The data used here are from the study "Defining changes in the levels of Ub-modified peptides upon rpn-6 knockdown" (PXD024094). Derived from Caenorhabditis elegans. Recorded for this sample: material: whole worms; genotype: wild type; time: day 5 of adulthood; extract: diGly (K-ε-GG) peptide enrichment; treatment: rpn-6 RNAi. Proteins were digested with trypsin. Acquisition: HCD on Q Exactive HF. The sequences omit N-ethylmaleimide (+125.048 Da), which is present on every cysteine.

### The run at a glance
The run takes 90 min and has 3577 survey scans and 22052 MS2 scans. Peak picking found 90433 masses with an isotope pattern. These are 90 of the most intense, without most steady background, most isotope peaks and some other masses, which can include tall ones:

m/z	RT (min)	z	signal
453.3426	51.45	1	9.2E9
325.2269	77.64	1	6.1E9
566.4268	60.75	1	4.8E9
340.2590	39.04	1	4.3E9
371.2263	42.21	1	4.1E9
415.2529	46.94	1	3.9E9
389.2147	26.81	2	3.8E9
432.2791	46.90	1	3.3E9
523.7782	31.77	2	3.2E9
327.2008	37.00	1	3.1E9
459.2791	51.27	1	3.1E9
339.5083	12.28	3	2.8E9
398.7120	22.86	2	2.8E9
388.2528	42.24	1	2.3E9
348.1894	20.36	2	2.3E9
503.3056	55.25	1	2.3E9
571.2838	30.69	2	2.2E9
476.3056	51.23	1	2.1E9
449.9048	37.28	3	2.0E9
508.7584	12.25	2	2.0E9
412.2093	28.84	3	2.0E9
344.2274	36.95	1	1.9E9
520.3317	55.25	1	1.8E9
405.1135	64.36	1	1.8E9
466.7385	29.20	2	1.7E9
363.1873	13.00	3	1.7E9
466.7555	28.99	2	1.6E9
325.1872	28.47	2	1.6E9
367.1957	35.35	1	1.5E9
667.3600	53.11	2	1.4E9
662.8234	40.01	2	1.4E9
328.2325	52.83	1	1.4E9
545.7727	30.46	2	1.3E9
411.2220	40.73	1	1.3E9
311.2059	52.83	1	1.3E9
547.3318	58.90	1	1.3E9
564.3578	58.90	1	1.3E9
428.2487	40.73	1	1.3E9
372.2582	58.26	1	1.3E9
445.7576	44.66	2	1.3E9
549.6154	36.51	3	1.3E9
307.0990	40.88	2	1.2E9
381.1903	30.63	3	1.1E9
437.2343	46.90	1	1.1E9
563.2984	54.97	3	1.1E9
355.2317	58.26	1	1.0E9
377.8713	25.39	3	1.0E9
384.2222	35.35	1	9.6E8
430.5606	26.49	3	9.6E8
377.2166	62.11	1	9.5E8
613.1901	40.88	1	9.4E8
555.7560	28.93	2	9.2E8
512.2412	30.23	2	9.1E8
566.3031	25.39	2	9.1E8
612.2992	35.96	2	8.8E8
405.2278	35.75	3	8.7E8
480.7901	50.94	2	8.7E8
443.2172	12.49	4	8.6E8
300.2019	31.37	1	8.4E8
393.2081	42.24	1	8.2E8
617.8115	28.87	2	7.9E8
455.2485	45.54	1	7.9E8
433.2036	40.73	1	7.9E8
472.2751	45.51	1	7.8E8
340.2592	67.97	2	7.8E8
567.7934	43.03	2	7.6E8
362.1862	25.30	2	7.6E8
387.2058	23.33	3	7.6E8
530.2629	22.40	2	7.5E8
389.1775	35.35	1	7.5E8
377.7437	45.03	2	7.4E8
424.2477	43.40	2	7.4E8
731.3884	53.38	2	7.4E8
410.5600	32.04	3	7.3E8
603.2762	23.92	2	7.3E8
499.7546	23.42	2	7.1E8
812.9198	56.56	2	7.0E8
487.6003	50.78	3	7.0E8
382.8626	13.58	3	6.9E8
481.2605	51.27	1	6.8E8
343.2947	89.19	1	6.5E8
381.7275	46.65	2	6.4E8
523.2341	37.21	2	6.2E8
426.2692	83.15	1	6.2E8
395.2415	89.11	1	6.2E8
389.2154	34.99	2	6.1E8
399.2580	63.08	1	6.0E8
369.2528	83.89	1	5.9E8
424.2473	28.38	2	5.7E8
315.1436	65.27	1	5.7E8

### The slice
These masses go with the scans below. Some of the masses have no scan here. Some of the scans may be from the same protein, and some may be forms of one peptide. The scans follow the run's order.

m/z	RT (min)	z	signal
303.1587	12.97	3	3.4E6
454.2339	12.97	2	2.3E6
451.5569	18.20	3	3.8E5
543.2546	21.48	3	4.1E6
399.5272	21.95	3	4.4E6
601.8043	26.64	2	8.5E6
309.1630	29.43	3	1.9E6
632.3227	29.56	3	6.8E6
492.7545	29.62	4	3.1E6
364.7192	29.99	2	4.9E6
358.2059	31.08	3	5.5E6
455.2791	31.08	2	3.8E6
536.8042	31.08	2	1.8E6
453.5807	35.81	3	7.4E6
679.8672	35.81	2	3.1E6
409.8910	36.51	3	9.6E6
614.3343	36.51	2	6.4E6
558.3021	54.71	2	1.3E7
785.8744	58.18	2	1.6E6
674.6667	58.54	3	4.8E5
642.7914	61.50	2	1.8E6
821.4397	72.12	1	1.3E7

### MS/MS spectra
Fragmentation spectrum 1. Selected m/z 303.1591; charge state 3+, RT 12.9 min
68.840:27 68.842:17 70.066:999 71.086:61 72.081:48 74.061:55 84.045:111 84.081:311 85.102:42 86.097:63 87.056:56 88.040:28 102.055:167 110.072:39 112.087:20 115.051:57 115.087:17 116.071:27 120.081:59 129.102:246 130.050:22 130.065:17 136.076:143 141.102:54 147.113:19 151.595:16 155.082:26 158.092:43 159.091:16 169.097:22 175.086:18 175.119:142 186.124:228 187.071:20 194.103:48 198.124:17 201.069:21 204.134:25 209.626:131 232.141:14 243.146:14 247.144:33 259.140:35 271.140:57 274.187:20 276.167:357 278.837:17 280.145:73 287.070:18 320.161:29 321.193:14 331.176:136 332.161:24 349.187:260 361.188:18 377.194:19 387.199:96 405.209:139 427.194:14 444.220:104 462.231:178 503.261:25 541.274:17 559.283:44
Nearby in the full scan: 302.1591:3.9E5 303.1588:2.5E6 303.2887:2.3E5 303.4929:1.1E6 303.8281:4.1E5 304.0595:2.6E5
Matched peaks: 175.12 y1, 276.17 y2, 405.21 y3, 462.23 y4, 559.28 y5, 280.15 y5^2, 186.12 b2, 349.19 b3, 503.26 b5, 158.09 y1-NH3, 259.14 y2-NH3, 387.20 y3-H2O, 194.10 y3-H2O^2, 444.22 y4-H2O, 541.27 y5-H2O, 271.14 y5-H2O^2, 169.10 b2-NH3, 331.18 b3-H2O, 332.16 b3-NH3, 321.19 a3, 155.08 internal PG, 187.07 internal GE, 70.07 Imm-P, 74.06 Imm-T, 84.05 Imm-E-H2O, 84.08 Imm-K-NH3, 102.06 Imm-E, 112.09 Imm-R-NH3, 136.08 Imm-Y
Best hit: GKYPGETR - 99%
Source protein: Transthyretin-like protein 2 (ttr-2, P34500)

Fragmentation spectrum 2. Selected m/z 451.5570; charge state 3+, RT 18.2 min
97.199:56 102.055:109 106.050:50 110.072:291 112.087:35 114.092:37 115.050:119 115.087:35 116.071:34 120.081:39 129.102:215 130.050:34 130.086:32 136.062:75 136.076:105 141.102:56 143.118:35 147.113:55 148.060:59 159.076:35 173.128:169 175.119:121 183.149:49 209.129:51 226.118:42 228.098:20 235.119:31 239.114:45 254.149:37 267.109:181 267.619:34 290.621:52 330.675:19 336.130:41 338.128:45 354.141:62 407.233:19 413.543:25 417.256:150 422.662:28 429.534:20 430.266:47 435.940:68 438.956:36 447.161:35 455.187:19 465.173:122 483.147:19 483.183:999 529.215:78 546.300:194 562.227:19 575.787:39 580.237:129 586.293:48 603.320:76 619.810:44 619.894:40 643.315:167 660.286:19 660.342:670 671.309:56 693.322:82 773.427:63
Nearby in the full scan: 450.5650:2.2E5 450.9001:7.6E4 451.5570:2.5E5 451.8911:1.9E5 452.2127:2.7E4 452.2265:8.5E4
Matched peaks: 175.12 y1, 417.26 y2, 546.30 y3, 660.34 y4, 330.68 y4^2, 773.43 y5, 267.11 b2, 354.14 b3, 483.18 b4, 580.24 b5, 290.62 b5^2, 693.32 b6, 643.32 y4-NH3, 336.13 b3-H2O, 465.17 b4-H2O, 562.23 b5-H2O, 239.11 a2, 455.19 a4, 102.06 Imm-E, 110.07 Imm-H, 112.09 Imm-R-NH3
Best hit: HESEPLNEK[+114.0429]R - 99%
Source protein: Uncharacterized protein F54D1.6 (F54D1.6, Q20762)

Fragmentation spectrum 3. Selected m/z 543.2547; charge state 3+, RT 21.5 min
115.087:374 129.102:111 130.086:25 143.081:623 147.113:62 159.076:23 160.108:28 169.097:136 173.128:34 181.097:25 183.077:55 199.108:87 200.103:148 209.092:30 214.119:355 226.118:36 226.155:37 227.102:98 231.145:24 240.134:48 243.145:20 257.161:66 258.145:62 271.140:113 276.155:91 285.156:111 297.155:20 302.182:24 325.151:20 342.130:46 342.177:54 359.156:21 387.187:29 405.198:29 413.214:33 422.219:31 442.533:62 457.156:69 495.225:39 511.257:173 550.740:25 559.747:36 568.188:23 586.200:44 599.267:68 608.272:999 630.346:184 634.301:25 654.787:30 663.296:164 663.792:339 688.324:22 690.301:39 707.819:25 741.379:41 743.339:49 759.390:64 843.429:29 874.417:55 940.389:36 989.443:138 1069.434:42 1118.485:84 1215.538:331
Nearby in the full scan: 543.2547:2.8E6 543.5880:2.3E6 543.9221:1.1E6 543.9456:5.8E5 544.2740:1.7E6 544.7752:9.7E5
Matched peaks: 147.11 y1, 276.16 y2, 405.20 y3, 630.35 y5, 759.39 y6, 874.42 y7, 989.44 y8, 495.23 y8^2, 1118.49 y9, 559.75 y9^2, 1215.54 y10, 608.27 y10^2, 707.82 y12^2, 743.34 y13^2, 143.08 b2, 214.12 b3, 285.16 b4, 413.21 b5, 129.10 y1-H2O, 130.09 y1-NH3, 258.15 y2-H2O, 387.19 y3-H2O, 741.38 y6-H2O, 550.74 y9-H2O^2, 599.27 y10-H2O^2, 663.30 y11-H2O^2, 663.79 y11-NH3^2, 115.09 a2, 257.16 a4, 199.11 internal PE-CO, 200.10 internal AQ, 209.09 internal PE-H2O, 226.12 internal QP, 226.16 internal PK, 227.10 internal PE, 271.14 internal AAQ, 297.16 internal AQP, 342.13 internal PED, 342.18 internal AAAQ, 457.16 internal PEDD, 586.20 internal PEDDE
Best hit: AAAAQPEDDEPKEEK - 99%
Source protein: Probable elongation factor 1-gamma (eef-1G, P54412)

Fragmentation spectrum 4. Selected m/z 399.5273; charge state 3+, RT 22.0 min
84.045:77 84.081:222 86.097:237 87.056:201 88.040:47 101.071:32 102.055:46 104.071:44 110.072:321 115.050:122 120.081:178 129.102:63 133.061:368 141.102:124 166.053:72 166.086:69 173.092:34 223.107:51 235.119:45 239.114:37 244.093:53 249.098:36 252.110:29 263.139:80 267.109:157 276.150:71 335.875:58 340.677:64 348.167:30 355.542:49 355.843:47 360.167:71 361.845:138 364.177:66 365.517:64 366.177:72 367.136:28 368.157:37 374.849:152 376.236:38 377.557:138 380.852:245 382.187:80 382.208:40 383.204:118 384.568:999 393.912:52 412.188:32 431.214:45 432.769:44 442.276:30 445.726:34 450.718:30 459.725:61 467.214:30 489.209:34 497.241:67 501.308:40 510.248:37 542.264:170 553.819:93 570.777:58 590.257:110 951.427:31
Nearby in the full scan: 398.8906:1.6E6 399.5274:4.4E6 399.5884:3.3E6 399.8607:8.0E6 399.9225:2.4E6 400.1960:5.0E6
Matched peaks: 133.06 y1, 252.11 b2, 367.14 b3, 412.19 b6^2, 951.43 b7, 115.05 y1-H2O, 467.21 b7-H2O^2, 84.05 Imm-Q-NH3, 86.10 Imm-L/I, 87.06 Imm-N, 88.04 Imm-D, 101.07 Imm-Q, 110.07 Imm-H
Best hit: HNDK[+114.0429]VDQIN - 45% or none of these - 55%
Source protein: PDZ domain-containing protein (CELE_ZK1321.4, G5EDL9), if the peptide is right

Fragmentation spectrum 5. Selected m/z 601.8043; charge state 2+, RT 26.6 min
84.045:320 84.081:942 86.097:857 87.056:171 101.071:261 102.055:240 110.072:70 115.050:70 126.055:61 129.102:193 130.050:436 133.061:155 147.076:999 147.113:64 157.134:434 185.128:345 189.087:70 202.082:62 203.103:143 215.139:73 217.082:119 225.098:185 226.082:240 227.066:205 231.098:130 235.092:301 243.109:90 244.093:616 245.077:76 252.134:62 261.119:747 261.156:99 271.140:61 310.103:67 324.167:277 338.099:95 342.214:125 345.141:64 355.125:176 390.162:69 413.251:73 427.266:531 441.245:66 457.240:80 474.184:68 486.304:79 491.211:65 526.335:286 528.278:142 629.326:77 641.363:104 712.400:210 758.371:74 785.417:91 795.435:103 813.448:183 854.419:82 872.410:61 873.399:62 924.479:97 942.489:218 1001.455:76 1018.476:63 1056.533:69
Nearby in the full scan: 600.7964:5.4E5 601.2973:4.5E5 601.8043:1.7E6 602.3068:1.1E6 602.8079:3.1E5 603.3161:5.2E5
Matched peaks: 147.08 y1, 261.12 y2, 390.16 y3, 491.21 y4, 1018.48 y8, 185.13 b2, 427.27 b3, 526.34 b4, 641.36 b5, 712.40 b6, 813.45 b7, 942.49 b8, 1056.53 b9, 130.05 y1-NH3, 243.11 y2-H2O, 244.09 y2-NH3, 474.18 y4-NH3, 1001.46 y8-NH3, 795.44 b7-H2O, 924.48 b8-H2O, 157.13 a2, 203.10 internal TE-CO, 231.10 internal TE, 342.21 internal K[+114.0429]V, 345.14 internal TEN, 413.25 internal AK[+114.0429]V, 457.24 internal K[+114.0429]VD, 528.28 internal AK[+114.0429]VD, 84.05 Imm-E-H2O, 86.10 Imm-L/I, 87.06 Imm-N, 101.07 Imm-Q, 102.06 Imm-E
Best hit: LAK[+114.0429]VDATENQ - 99%
Source protein: Protein disulfide-isomerase 1 (pdi-1, Q17967)

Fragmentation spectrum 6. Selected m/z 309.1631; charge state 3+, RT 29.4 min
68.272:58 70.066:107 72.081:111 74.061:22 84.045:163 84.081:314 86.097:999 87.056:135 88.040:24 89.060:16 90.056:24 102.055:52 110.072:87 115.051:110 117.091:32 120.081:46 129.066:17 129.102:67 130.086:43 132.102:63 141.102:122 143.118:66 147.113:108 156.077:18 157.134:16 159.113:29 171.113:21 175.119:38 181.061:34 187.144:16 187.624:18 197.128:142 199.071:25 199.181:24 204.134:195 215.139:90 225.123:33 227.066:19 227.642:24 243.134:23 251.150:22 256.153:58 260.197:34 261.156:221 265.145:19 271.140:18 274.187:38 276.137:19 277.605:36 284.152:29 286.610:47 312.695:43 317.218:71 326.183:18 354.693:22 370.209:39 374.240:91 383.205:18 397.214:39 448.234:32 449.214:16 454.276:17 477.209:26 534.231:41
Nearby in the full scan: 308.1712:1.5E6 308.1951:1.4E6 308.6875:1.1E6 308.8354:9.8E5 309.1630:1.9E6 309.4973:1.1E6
Matched peaks: 147.11 y1, 74.06 y1^2, 260.20 y2, 317.22 y3, 159.11 y3^2, 454.28 y4, 227.64 y4^2, 129.10 y1-H2O, 130.09 y1-NH3, 397.21 y7-H2O^2, 227.07 b2-NH3, 87.06 a1, 84.05 Imm-E-H2O, 84.08 Imm-K-NH3, 86.10 Imm-L/I, 88.04 Imm-D, 102.06 Imm-E, 110.07 Imm-H
Best hit: NEDLHGLK - 85% or none of these - 15%
Source protein: Uncharacterized protein F54D1.6 (F54D1.6, Q20762)

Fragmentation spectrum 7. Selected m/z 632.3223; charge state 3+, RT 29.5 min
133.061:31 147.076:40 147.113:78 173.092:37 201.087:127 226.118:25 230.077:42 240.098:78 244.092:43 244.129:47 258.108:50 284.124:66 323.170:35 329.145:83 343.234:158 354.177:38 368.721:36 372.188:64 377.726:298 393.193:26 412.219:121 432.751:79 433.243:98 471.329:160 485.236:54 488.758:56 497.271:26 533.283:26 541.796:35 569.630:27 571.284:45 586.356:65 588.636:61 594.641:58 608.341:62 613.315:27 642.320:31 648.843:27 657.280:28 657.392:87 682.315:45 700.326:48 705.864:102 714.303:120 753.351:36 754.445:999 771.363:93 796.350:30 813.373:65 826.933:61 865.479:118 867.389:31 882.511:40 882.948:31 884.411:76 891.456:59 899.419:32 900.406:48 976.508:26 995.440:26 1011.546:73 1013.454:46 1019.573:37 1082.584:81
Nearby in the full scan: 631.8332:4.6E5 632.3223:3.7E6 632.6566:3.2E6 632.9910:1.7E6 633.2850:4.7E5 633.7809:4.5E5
Matched peaks: 147.11 y1, 343.23 y3, 471.33 y4, 586.36 y5, 657.39 y6, 754.45 y7, 377.73 y7^2, 882.51 y8, 1011.55 y9, 1082.58 y10, 541.80 y10^2, 648.84 y12^2, 705.86 y13^2, 826.93 y14^2, 891.46 y15^2, 594.64 y15^3, 485.24 b3, 714.30 b5, 813.37 b6, 884.41 b7, 1013.45 b8, 368.72 y7-H2O^2, 865.48 y8-NH3, 432.75 y8-H2O^2, 433.24 y8-NH3^2, 497.27 y9-H2O^2, 533.28 y10-NH3^2, 882.95 y15-NH3^2, 796.35 b6-NH3, 867.39 b7-NH3, 995.44 b8-H2O, 173.09 internal AE-CO, 201.09 internal AE, 226.12 internal QP, 230.08 internal ND, 240.10 internal EQ-H2O, 244.13 internal DK, 258.11 internal EQ, 284.12 internal PAD, 329.15 internal NDV, 354.18 internal EK[+114.0429]-H2O, 372.19 internal EK[+114.0429], 412.22 internal PADK, 571.28 internal K[+114.0429]NDV, 608.34 internal PADKPV
Best hit: [+42.0106]-AEK[+114.0429]NDVAEQPADKPVK - 99%
Source protein: CSD domain-containing protein (cey-1, O62213)

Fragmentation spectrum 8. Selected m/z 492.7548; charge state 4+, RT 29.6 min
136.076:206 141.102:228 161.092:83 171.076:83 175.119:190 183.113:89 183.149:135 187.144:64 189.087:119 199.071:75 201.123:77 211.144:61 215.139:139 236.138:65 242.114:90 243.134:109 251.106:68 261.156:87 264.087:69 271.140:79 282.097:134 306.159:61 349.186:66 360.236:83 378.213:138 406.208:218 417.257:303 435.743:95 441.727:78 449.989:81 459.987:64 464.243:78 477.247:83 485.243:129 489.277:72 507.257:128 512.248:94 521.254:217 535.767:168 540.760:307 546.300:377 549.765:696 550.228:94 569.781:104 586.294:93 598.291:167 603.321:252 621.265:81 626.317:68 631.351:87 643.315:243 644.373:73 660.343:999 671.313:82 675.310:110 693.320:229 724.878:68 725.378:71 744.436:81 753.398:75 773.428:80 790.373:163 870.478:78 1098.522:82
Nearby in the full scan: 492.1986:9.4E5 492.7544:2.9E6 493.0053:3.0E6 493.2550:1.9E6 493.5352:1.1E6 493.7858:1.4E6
Compared with scan 2, the neutral mass is about 615.34 Da heavier. Shared peaks include that scan's y1, y2, y3, y4 and y5. Shifted by that mass, divided by the ion's charge: that scan's b4 to 1098.52 (b8 here), b5^2 to 598.29 (b9^2 here).
Matched peaks: 175.12 y1, 417.26 y2, 546.30 y3, 660.34 y4, 773.43 y5, 870.48 y6, 435.74 y6^2, 406.21 b2, 753.40 b5, 441.73 b6^2, 485.24 b7^2, 1098.52 b8, 549.77 b8^2, 598.29 b9^2, 643.32 y4-NH3, 540.76 b8-H2O^2, 378.21 a2, 183.15 internal PI-CO, 211.14 internal PI, 477.25 internal PIHE, 693.32 internal PIHESE, 136.08 Imm-Y
Best hit: K[+114.0429]YPIHESEPLNEK[+114.0429]R - 80% or none of these - 20%
Source protein: Uncharacterized protein F54D1.6 (F54D1.6, Q20762), if the peptide is right

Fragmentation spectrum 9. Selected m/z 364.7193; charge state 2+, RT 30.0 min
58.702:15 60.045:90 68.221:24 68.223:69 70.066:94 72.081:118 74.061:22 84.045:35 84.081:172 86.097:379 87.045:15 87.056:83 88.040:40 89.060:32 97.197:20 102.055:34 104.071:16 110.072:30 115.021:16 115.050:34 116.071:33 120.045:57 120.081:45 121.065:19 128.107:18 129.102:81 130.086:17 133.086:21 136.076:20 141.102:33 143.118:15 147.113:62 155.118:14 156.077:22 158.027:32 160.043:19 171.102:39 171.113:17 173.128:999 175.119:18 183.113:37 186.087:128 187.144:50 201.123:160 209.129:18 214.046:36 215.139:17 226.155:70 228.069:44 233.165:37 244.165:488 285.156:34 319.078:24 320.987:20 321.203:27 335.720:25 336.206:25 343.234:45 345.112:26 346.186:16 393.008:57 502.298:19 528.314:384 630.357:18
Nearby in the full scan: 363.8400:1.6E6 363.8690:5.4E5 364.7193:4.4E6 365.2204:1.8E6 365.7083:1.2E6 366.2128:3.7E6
Matched peaks: 147.11 y1, 244.17 y2, 343.23 y3, 528.31 y5, 321.20 y6^2, 201.12 b2, 129.10 y1-H2O, 130.09 y1-NH3, 226.16 y2-H2O, 183.11 b2-H2O, 60.05 a1, 173.13 a2, 143.12 internal LG-CO, 171.11 internal LG, 186.09 internal GQ, 285.16 internal GQV, 70.07 Imm-P, 72.08 Imm-V, 84.05 Imm-Q-NH3, 84.08 Imm-K-NH3, 86.10 Imm-L/I
Best hit: SLGQVPK - 95%
Source protein: Dihydrolipoyl dehydrogenase, mitochondrial (dld-1, O17953)

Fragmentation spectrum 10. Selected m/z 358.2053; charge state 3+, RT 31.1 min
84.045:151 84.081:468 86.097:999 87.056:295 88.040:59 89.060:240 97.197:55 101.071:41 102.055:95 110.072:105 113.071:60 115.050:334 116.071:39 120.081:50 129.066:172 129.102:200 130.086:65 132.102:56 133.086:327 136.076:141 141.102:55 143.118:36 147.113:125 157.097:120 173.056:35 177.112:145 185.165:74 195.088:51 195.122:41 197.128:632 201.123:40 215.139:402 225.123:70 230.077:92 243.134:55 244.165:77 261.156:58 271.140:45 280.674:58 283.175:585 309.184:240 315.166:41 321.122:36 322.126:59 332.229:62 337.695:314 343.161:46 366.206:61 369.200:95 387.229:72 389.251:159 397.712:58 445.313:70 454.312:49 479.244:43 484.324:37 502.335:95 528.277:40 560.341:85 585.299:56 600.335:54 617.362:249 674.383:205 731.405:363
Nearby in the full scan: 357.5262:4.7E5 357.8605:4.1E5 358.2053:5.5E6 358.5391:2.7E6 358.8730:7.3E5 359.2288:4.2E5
Matched peaks: 147.11 y1, 389.25 y2, 502.34 y3, 617.36 y4, 309.18 y4^2, 674.38 y5, 337.70 y5^2, 731.41 y6, 366.21 y6^2, 243.13 b2, 129.10 y1-H2O, 130.09 y1-NH3, 484.32 y3-H2O, 600.34 y4-NH3, 225.12 b2-H2O, 102.06 a1, 215.14 a2, 230.08 internal GGD, 343.16 internal GGDL, 528.28 internal GDLK[+114.0429], 84.05 Imm-E-H2O, 84.08 Imm-K-NH3, 86.10 Imm-L/I, 88.04 Imm-D
Best hit: EIVGGDLK[+114.0429]K - 98%
Source protein: Protein disulfide-isomerase 1 (pdi-1, Q17967)

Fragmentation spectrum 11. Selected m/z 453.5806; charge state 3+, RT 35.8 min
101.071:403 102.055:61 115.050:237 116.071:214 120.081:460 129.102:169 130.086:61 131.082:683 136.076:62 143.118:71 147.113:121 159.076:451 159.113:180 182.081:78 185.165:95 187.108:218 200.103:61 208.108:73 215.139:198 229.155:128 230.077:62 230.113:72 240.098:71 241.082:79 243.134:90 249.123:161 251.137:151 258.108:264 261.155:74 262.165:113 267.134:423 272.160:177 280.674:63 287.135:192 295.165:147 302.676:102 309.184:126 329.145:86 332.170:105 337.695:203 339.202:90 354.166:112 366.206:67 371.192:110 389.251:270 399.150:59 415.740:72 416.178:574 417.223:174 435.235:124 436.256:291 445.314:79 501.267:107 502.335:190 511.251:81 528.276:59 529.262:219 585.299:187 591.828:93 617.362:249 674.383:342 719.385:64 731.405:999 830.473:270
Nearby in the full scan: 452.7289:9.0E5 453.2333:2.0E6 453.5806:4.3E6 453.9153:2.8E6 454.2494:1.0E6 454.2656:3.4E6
Relative to scan 10, the neutral mass is about 286.13 Da heavier. Shared peaks include scan 10's y2, y3, y4, y4^2, y5, y5^2, y6 and y6^2. Shifted by that mass: that scan's b2 to 529.26 (b5 here).
Matched peaks: 147.11 y1, 389.25 y2, 502.34 y3, 617.36 y4, 309.18 y4^2, 674.38 y5, 337.70 y5^2, 731.41 y6, 366.21 y6^2, 830.47 y7, 415.74 y7^2, 159.08 b2, 287.14 b3, 416.18 b4, 529.26 b5, 129.10 y1-H2O, 130.09 y1-NH3, 591.83 y10-H2O^2, 399.15 b4-NH3, 511.25 b5-H2O, 131.08 a2, 501.27 a5, 115.05 internal GG, 200.10 internal AQ, 215.14 internal EI-CO, 230.08 internal GGD, 230.11 internal QE-CO, 240.10 internal QE-H2O, 243.13 internal EI, 258.11 internal QE, 329.15 internal AQE, 371.19 internal QEI, 528.28 internal GDLK[+114.0429], 101.07 Imm-Q, 102.06 Imm-E
Best hit: SAQEIVGGDLK[+114.0429]K - 99%
Source protein: Protein disulfide-isomerase 1 (pdi-1, Q17967)

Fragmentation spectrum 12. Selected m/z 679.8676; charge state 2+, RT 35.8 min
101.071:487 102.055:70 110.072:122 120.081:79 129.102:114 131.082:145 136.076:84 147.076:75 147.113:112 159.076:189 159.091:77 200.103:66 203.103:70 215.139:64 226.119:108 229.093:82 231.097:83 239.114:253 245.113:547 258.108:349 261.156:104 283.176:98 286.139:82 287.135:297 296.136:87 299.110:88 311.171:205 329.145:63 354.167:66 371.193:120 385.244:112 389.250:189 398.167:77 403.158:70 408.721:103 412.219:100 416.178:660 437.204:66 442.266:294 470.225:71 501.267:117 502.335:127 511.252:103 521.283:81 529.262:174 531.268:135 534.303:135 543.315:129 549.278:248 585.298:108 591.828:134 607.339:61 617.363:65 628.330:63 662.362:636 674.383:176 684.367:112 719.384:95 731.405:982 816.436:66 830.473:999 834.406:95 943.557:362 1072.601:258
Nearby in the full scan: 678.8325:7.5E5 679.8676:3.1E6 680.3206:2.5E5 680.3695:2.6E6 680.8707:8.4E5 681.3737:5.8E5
The same neutral mass as scan 11, at another charge and at about the same time. Shared peaks include scan 11's b5, y1, y2, y3, y4, y5, y6 and y7.
Matched peaks: 147.11 y1, 389.25 y2, 502.34 y3, 617.36 y4, 674.38 y5, 731.41 y6, 830.47 y7, 943.56 y8, 1072.60 y9, 159.08 b2, 287.14 b3, 416.18 b4, 529.26 b5, 628.33 b6, 129.10 y1-H2O, 591.83 y10-H2O^2, 398.17 b4-H2O, 511.25 b5-H2O, 131.08 a2, 501.27 a5, 200.10 internal AQ, 258.11 internal QE, 286.14 internal GDL, 329.15 internal AQE, 371.19 internal QEI, 101.07 Imm-Q, 102.06 Imm-E
Best hit: SAQEIVGGDLK[+114.0429]K - 98%
Source protein: Protein disulfide-isomerase 1 (pdi-1, Q17967)

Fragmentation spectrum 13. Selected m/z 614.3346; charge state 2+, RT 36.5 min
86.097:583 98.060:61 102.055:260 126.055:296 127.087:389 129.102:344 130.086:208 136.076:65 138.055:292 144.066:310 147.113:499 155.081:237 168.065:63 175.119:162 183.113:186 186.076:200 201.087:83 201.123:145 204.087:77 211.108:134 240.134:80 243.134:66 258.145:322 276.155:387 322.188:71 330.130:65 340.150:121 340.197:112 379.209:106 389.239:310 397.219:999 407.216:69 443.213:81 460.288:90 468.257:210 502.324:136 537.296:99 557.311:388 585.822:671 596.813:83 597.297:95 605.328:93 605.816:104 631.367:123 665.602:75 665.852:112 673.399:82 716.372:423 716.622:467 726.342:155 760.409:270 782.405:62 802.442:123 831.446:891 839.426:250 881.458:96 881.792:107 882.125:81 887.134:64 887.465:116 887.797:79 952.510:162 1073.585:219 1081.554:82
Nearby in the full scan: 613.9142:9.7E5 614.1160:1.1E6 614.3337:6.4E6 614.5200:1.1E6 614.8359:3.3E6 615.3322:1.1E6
Matched peaks: 147.11 y1, 276.16 y2, 389.24 y3, 502.32 y4, 631.37 y5, 760.41 y6, 831.45 y7, 1073.59 y8, 537.30 y8^2, 585.82 y9^2, 155.08 b2, 397.22 b3, 468.26 b4, 597.30 b5, 726.34 b6, 839.43 b7, 952.51 b8, 1081.55 b9, 129.10 y1-H2O, 130.09 y1-NH3, 258.15 y2-H2O, 379.21 b3-H2O, 127.09 a2, 605.33 parent-H2O^2, 605.82 parent-NH3^2, 201.09 internal AE, 243.13 internal EI, 330.13 internal AEE, 340.20 internal PK[+114.0429], 443.21 internal AEEI, 782.41 internal PK[+114.0429]AEEI, 86.10 Imm-L/I, 102.06 Imm-E
Best hit: GPK[+114.0429]AEEILEK - 99%
Source protein: Large ribosomal subunit protein uL5A (rpl-11.1, Q94300) (or a close relative)

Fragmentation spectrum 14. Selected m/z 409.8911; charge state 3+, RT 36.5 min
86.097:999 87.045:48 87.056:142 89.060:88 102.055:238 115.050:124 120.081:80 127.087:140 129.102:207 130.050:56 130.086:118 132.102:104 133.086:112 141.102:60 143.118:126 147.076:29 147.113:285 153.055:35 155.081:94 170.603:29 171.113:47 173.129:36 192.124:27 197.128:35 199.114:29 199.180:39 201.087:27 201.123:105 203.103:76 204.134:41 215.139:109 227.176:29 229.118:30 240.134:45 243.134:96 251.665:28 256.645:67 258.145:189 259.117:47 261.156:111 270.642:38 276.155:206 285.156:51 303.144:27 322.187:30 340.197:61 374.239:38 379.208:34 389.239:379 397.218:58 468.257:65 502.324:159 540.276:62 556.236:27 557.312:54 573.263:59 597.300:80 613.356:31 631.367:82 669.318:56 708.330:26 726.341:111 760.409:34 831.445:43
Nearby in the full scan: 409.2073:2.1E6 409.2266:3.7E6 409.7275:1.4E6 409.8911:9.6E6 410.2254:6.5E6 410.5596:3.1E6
Same neutral mass as scan 13, in a different charge state and at about the same time. Recurring here: scan 13's b6, y1, y2, y3, y4, y5, y6 and y7.
Matched peaks: 147.11 y1, 276.16 y2, 389.24 y3, 502.32 y4, 251.67 y4^2, 631.37 y5, 760.41 y6, 831.45 y7, 155.08 b2, 397.22 b3, 199.11 b3^2, 468.26 b4, 597.30 b5, 726.34 b6, 129.10 y1-H2O, 130.09 y1-NH3, 258.15 y2-H2O, 613.36 y5-H2O, 379.21 b3-H2O, 708.33 b6-H2O, 127.09 a2, 199.18 internal IL-CO, 201.09 internal AE, 215.14 internal EI-CO, 227.18 internal IL, 243.13 internal EI, 340.20 internal PK[+114.0429], 540.28 internal PK[+114.0429]AE, 669.32 internal PK[+114.0429]AEE, 86.10 Imm-L/I, 102.06 Imm-E
Best hit: GPK[+114.0429]AEEILEK - 99%
Source protein: Large ribosomal subunit protein uL5A (rpl-11.1, Q94300) (or a close relative)

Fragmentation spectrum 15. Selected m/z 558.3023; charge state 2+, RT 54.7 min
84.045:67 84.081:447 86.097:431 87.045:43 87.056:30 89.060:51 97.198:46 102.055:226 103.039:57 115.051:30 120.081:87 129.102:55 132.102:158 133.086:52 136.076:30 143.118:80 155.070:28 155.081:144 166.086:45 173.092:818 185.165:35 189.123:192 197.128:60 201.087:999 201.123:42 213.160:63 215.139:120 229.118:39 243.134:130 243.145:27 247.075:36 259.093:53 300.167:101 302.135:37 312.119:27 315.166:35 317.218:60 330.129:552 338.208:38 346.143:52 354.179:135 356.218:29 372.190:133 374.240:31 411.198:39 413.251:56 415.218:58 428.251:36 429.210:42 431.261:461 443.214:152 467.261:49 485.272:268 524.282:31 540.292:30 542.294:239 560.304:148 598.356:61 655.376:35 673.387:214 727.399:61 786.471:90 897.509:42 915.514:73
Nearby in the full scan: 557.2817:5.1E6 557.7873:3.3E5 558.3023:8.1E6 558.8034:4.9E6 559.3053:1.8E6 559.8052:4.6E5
Matched peaks: 132.10 y1, 189.12 y2, 431.26 y3, 560.30 y4, 673.39 y5, 786.47 y6, 915.51 y7, 201.09 b2, 330.13 b3, 443.21 b4, 413.25 y3-H2O, 542.29 y4-H2O, 655.38 y5-H2O, 897.51 y7-H2O, 312.12 b3-H2O, 173.09 a2, 302.14 a3, 415.22 a4, 215.14 internal EI-CO, 243.13 internal EI, 259.09 internal EE, 300.17 internal K[+114.0429]G, 338.21 internal EIL-H2O, 354.18 internal EK[+114.0429]-H2O, 356.22 internal EIL, 372.19 internal EK[+114.0429], 411.20 internal EK[+114.0429]G-H2O, 429.21 internal EK[+114.0429]G, 467.26 internal LEK[+114.0429]-H2O, 485.27 internal LEK[+114.0429], 598.36 internal ILEK[+114.0429], 84.05 Imm-E-H2O, 86.10 Imm-L/I, 102.06 Imm-E
Best hit: AEEILEK[+114.0429]GL - 99%
Source protein: Large ribosomal subunit protein uL5A (rpl-11.1, Q94300) (or a close relative)

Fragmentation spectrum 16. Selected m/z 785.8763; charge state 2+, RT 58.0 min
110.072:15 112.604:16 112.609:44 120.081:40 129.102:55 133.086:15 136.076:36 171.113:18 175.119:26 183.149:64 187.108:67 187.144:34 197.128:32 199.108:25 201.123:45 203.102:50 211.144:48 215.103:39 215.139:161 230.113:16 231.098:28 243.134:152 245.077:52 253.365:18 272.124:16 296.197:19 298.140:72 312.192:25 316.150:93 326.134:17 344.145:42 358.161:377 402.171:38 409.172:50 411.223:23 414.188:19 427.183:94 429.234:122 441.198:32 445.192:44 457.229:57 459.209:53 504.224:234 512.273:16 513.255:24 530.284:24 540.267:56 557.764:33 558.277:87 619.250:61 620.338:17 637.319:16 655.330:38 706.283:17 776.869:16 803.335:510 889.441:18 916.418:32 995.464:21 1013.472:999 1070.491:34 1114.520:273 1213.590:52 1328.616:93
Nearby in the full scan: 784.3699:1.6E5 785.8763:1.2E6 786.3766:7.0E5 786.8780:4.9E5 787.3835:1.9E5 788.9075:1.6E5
Matched peaks: 175.12 y1, 504.22 y3, 619.25 y4, 706.28 y5, 803.34 y6, 402.17 y6^2, 916.42 y7, 1013.47 y8, 1114.52 y9, 557.76 y9^2, 1213.59 y10, 1328.62 y11, 243.13 b2, 358.16 b3, 457.23 b4, 558.28 b5, 655.33 b6, 995.46 y8-H2O, 540.27 b5-H2O, 637.32 b6-H2O, 215.14 a2, 429.23 a4, 530.28 a5, 776.87 parent-H2O^2, 171.11 internal TP-CO, 183.15 internal PI-CO, 187.11 internal DV-CO, 199.11 internal TP, 201.12 internal VT, 211.14 internal PI, 215.10 internal DV, 245.08 internal ED, 298.14 internal DVT-H2O, 312.19 internal TPI, 316.15 internal DVT, 326.13 internal EDV-H2O, 344.15 internal EDV, 445.19 internal EDVT
Best hit: IEDVTPIPSDCTR - 99%
Source protein: Small ribosomal subunit protein uS11 (rps-14, P48150)

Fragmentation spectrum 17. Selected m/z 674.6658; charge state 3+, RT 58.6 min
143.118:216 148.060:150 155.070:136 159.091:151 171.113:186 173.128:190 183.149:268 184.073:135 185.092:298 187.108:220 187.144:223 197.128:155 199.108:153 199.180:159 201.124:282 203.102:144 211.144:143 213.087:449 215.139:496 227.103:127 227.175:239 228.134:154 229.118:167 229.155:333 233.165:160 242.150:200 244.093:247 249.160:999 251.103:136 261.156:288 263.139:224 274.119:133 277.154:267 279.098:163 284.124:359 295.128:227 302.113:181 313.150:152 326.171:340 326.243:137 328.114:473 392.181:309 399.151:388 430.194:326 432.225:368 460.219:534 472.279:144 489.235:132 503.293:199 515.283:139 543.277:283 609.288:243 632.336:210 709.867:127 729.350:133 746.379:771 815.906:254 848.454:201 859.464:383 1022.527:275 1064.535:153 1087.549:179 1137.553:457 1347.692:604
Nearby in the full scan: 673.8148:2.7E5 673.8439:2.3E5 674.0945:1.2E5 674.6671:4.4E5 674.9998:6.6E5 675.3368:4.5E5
Matched peaks: 261.16 y2, 503.29 y3, 632.34 y4, 746.38 y5, 859.46 y6, 1022.53 y7, 1137.55 y8, 1347.69 y10, 709.87 y11^2, 815.91 y13^2, 277.15 b2, 392.18 b3, 489.24 b4, 729.35 y5-NH3, 249.16 a2, 284.12 internal PDA, 326.17 internal PID, 328.11 internal DPD, 399.15 internal DPDA, 609.29 internal PDAPID
Best hit: LYDPDAPIDYINEK[+114.0429]NK - 90% or LYDPDAPIDYINEKNK[+114.0429] - 5%
Too few site-determining ions to place the modification firmly.
Source protein: Pre-mRNA-splicing factor syf-2 (syf-2, Q09385)

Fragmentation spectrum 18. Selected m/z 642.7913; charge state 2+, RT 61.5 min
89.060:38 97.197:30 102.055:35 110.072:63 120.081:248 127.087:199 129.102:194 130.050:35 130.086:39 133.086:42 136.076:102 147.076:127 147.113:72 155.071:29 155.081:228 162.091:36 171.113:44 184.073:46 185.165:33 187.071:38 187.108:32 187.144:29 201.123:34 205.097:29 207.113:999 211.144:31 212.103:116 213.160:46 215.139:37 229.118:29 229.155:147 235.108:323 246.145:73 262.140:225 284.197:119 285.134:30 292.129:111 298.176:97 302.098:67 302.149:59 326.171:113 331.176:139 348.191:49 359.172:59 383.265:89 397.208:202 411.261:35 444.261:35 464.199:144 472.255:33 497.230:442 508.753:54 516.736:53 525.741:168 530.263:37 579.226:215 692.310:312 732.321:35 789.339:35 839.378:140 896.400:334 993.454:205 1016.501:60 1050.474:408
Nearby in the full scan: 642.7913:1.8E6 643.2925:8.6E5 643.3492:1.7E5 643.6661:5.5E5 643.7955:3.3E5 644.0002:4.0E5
Matched peaks: 147.11 y1, 262.14 y2, 464.20 y4, 579.23 y5, 692.31 y6, 839.38 y7, 896.40 y8, 993.45 y9, 497.23 y9^2, 1050.47 y10, 525.74 y10^2, 235.11 b2, 292.13 b3, 129.10 y1-H2O, 130.09 y1-NH3, 516.74 y10-H2O^2, 207.11 a2, 127.09 internal GP-CO, 155.08 internal GP, 201.12 internal LD-CO, 205.10 internal FG, 212.10 internal GPG, 229.12 internal LD, 302.15 internal FGP, 359.17 internal FGPG, 530.26 internal PGFLD, 120.08 Imm-F
Best hit: SFGPGFLDSDDK - 99%
Source protein: Transthyretin-like protein 2 (ttr-2, P34500)

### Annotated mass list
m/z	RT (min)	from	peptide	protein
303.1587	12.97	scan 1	GKYPGETR	ttr-2
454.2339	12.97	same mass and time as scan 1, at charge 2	GKYPGETR	ttr-2
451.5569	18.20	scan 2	HESEPLNEK[+114.0429]R	F54D1.6
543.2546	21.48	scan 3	AAAAQPEDDEPKEEK	eef-1G
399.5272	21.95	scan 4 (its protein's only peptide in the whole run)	HNDK[+114.0429]VDQIN (only a guess)	PDZ domain-containing protein (G5EDL9), if the peptide is right (rests on one peptide)
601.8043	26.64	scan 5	LAK[+114.0429]VDATENQ	pdi-1
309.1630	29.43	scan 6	NEDLHGLK	F54D1.6
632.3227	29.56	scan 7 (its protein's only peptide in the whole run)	[+42.0106]-AEK[+114.0429]NDVAEQPADKPVK	cey-1 (rests on one peptide)
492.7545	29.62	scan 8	K[+114.0429]YPIHESEPLNEK[+114.0429]R (uncertain)	F54D1.6, if the peptide is right
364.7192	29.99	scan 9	SLGQVPK	dld-1
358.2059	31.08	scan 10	EIVGGDLK[+114.0429]K	pdi-1
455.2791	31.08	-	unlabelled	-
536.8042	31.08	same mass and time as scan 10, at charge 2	EIVGGDLK[+114.0429]K	pdi-1
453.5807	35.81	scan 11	SAQEIVGGDLK[+114.0429]K	pdi-1
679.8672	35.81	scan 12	SAQEIVGGDLK[+114.0429]K	pdi-1
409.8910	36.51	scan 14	GPK[+114.0429]AEEILEK	rpl-11.1 (or a close relative)
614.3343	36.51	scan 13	GPK[+114.0429]AEEILEK	rpl-11.1 (or a close relative)
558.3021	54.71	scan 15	AEEILEK[+114.0429]GL	rpl-11.1 (or a close relative)
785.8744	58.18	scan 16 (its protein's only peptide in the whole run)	IEDVTPIPSDCTR	rps-14 (rests on one peptide)
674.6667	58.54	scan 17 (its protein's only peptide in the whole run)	LYDPDAPIDYINEK[+114.0429]NK (site uncertain)	syf-2 (rests on one peptide)
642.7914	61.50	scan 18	SFGPGFLDSDDK	ttr-2
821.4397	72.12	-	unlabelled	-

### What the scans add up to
- Scans 1 and 18: 2 peptides of Transthyretin-like protein 2 (ttr-2, P34500). These scans cover residues 53-64 and 137-144 of its 148 residues.
- Scans 2 and 6: 2 peptides of Uncharacterized protein F54D1.6 (F54D1.6, Q20762). These scans cover residues 1380-1389 and 1413-1420 of its 1423 residues. Scan 8 may belong here too.
- Scans 5, 10, 11 and 12: 3 peptides of Protein disulfide-isomerase 1 (pdi-1, Q17967). These scans cover residues 78-87 and 244-255 of its 485 residues.
- Scans 13, 14 and 15: 2 peptides of Large ribosomal subunit protein uL5A (rpl-11.1, Q94300). These scans cover residues 83-94 of its 196 residues. Each could also come from a close relative.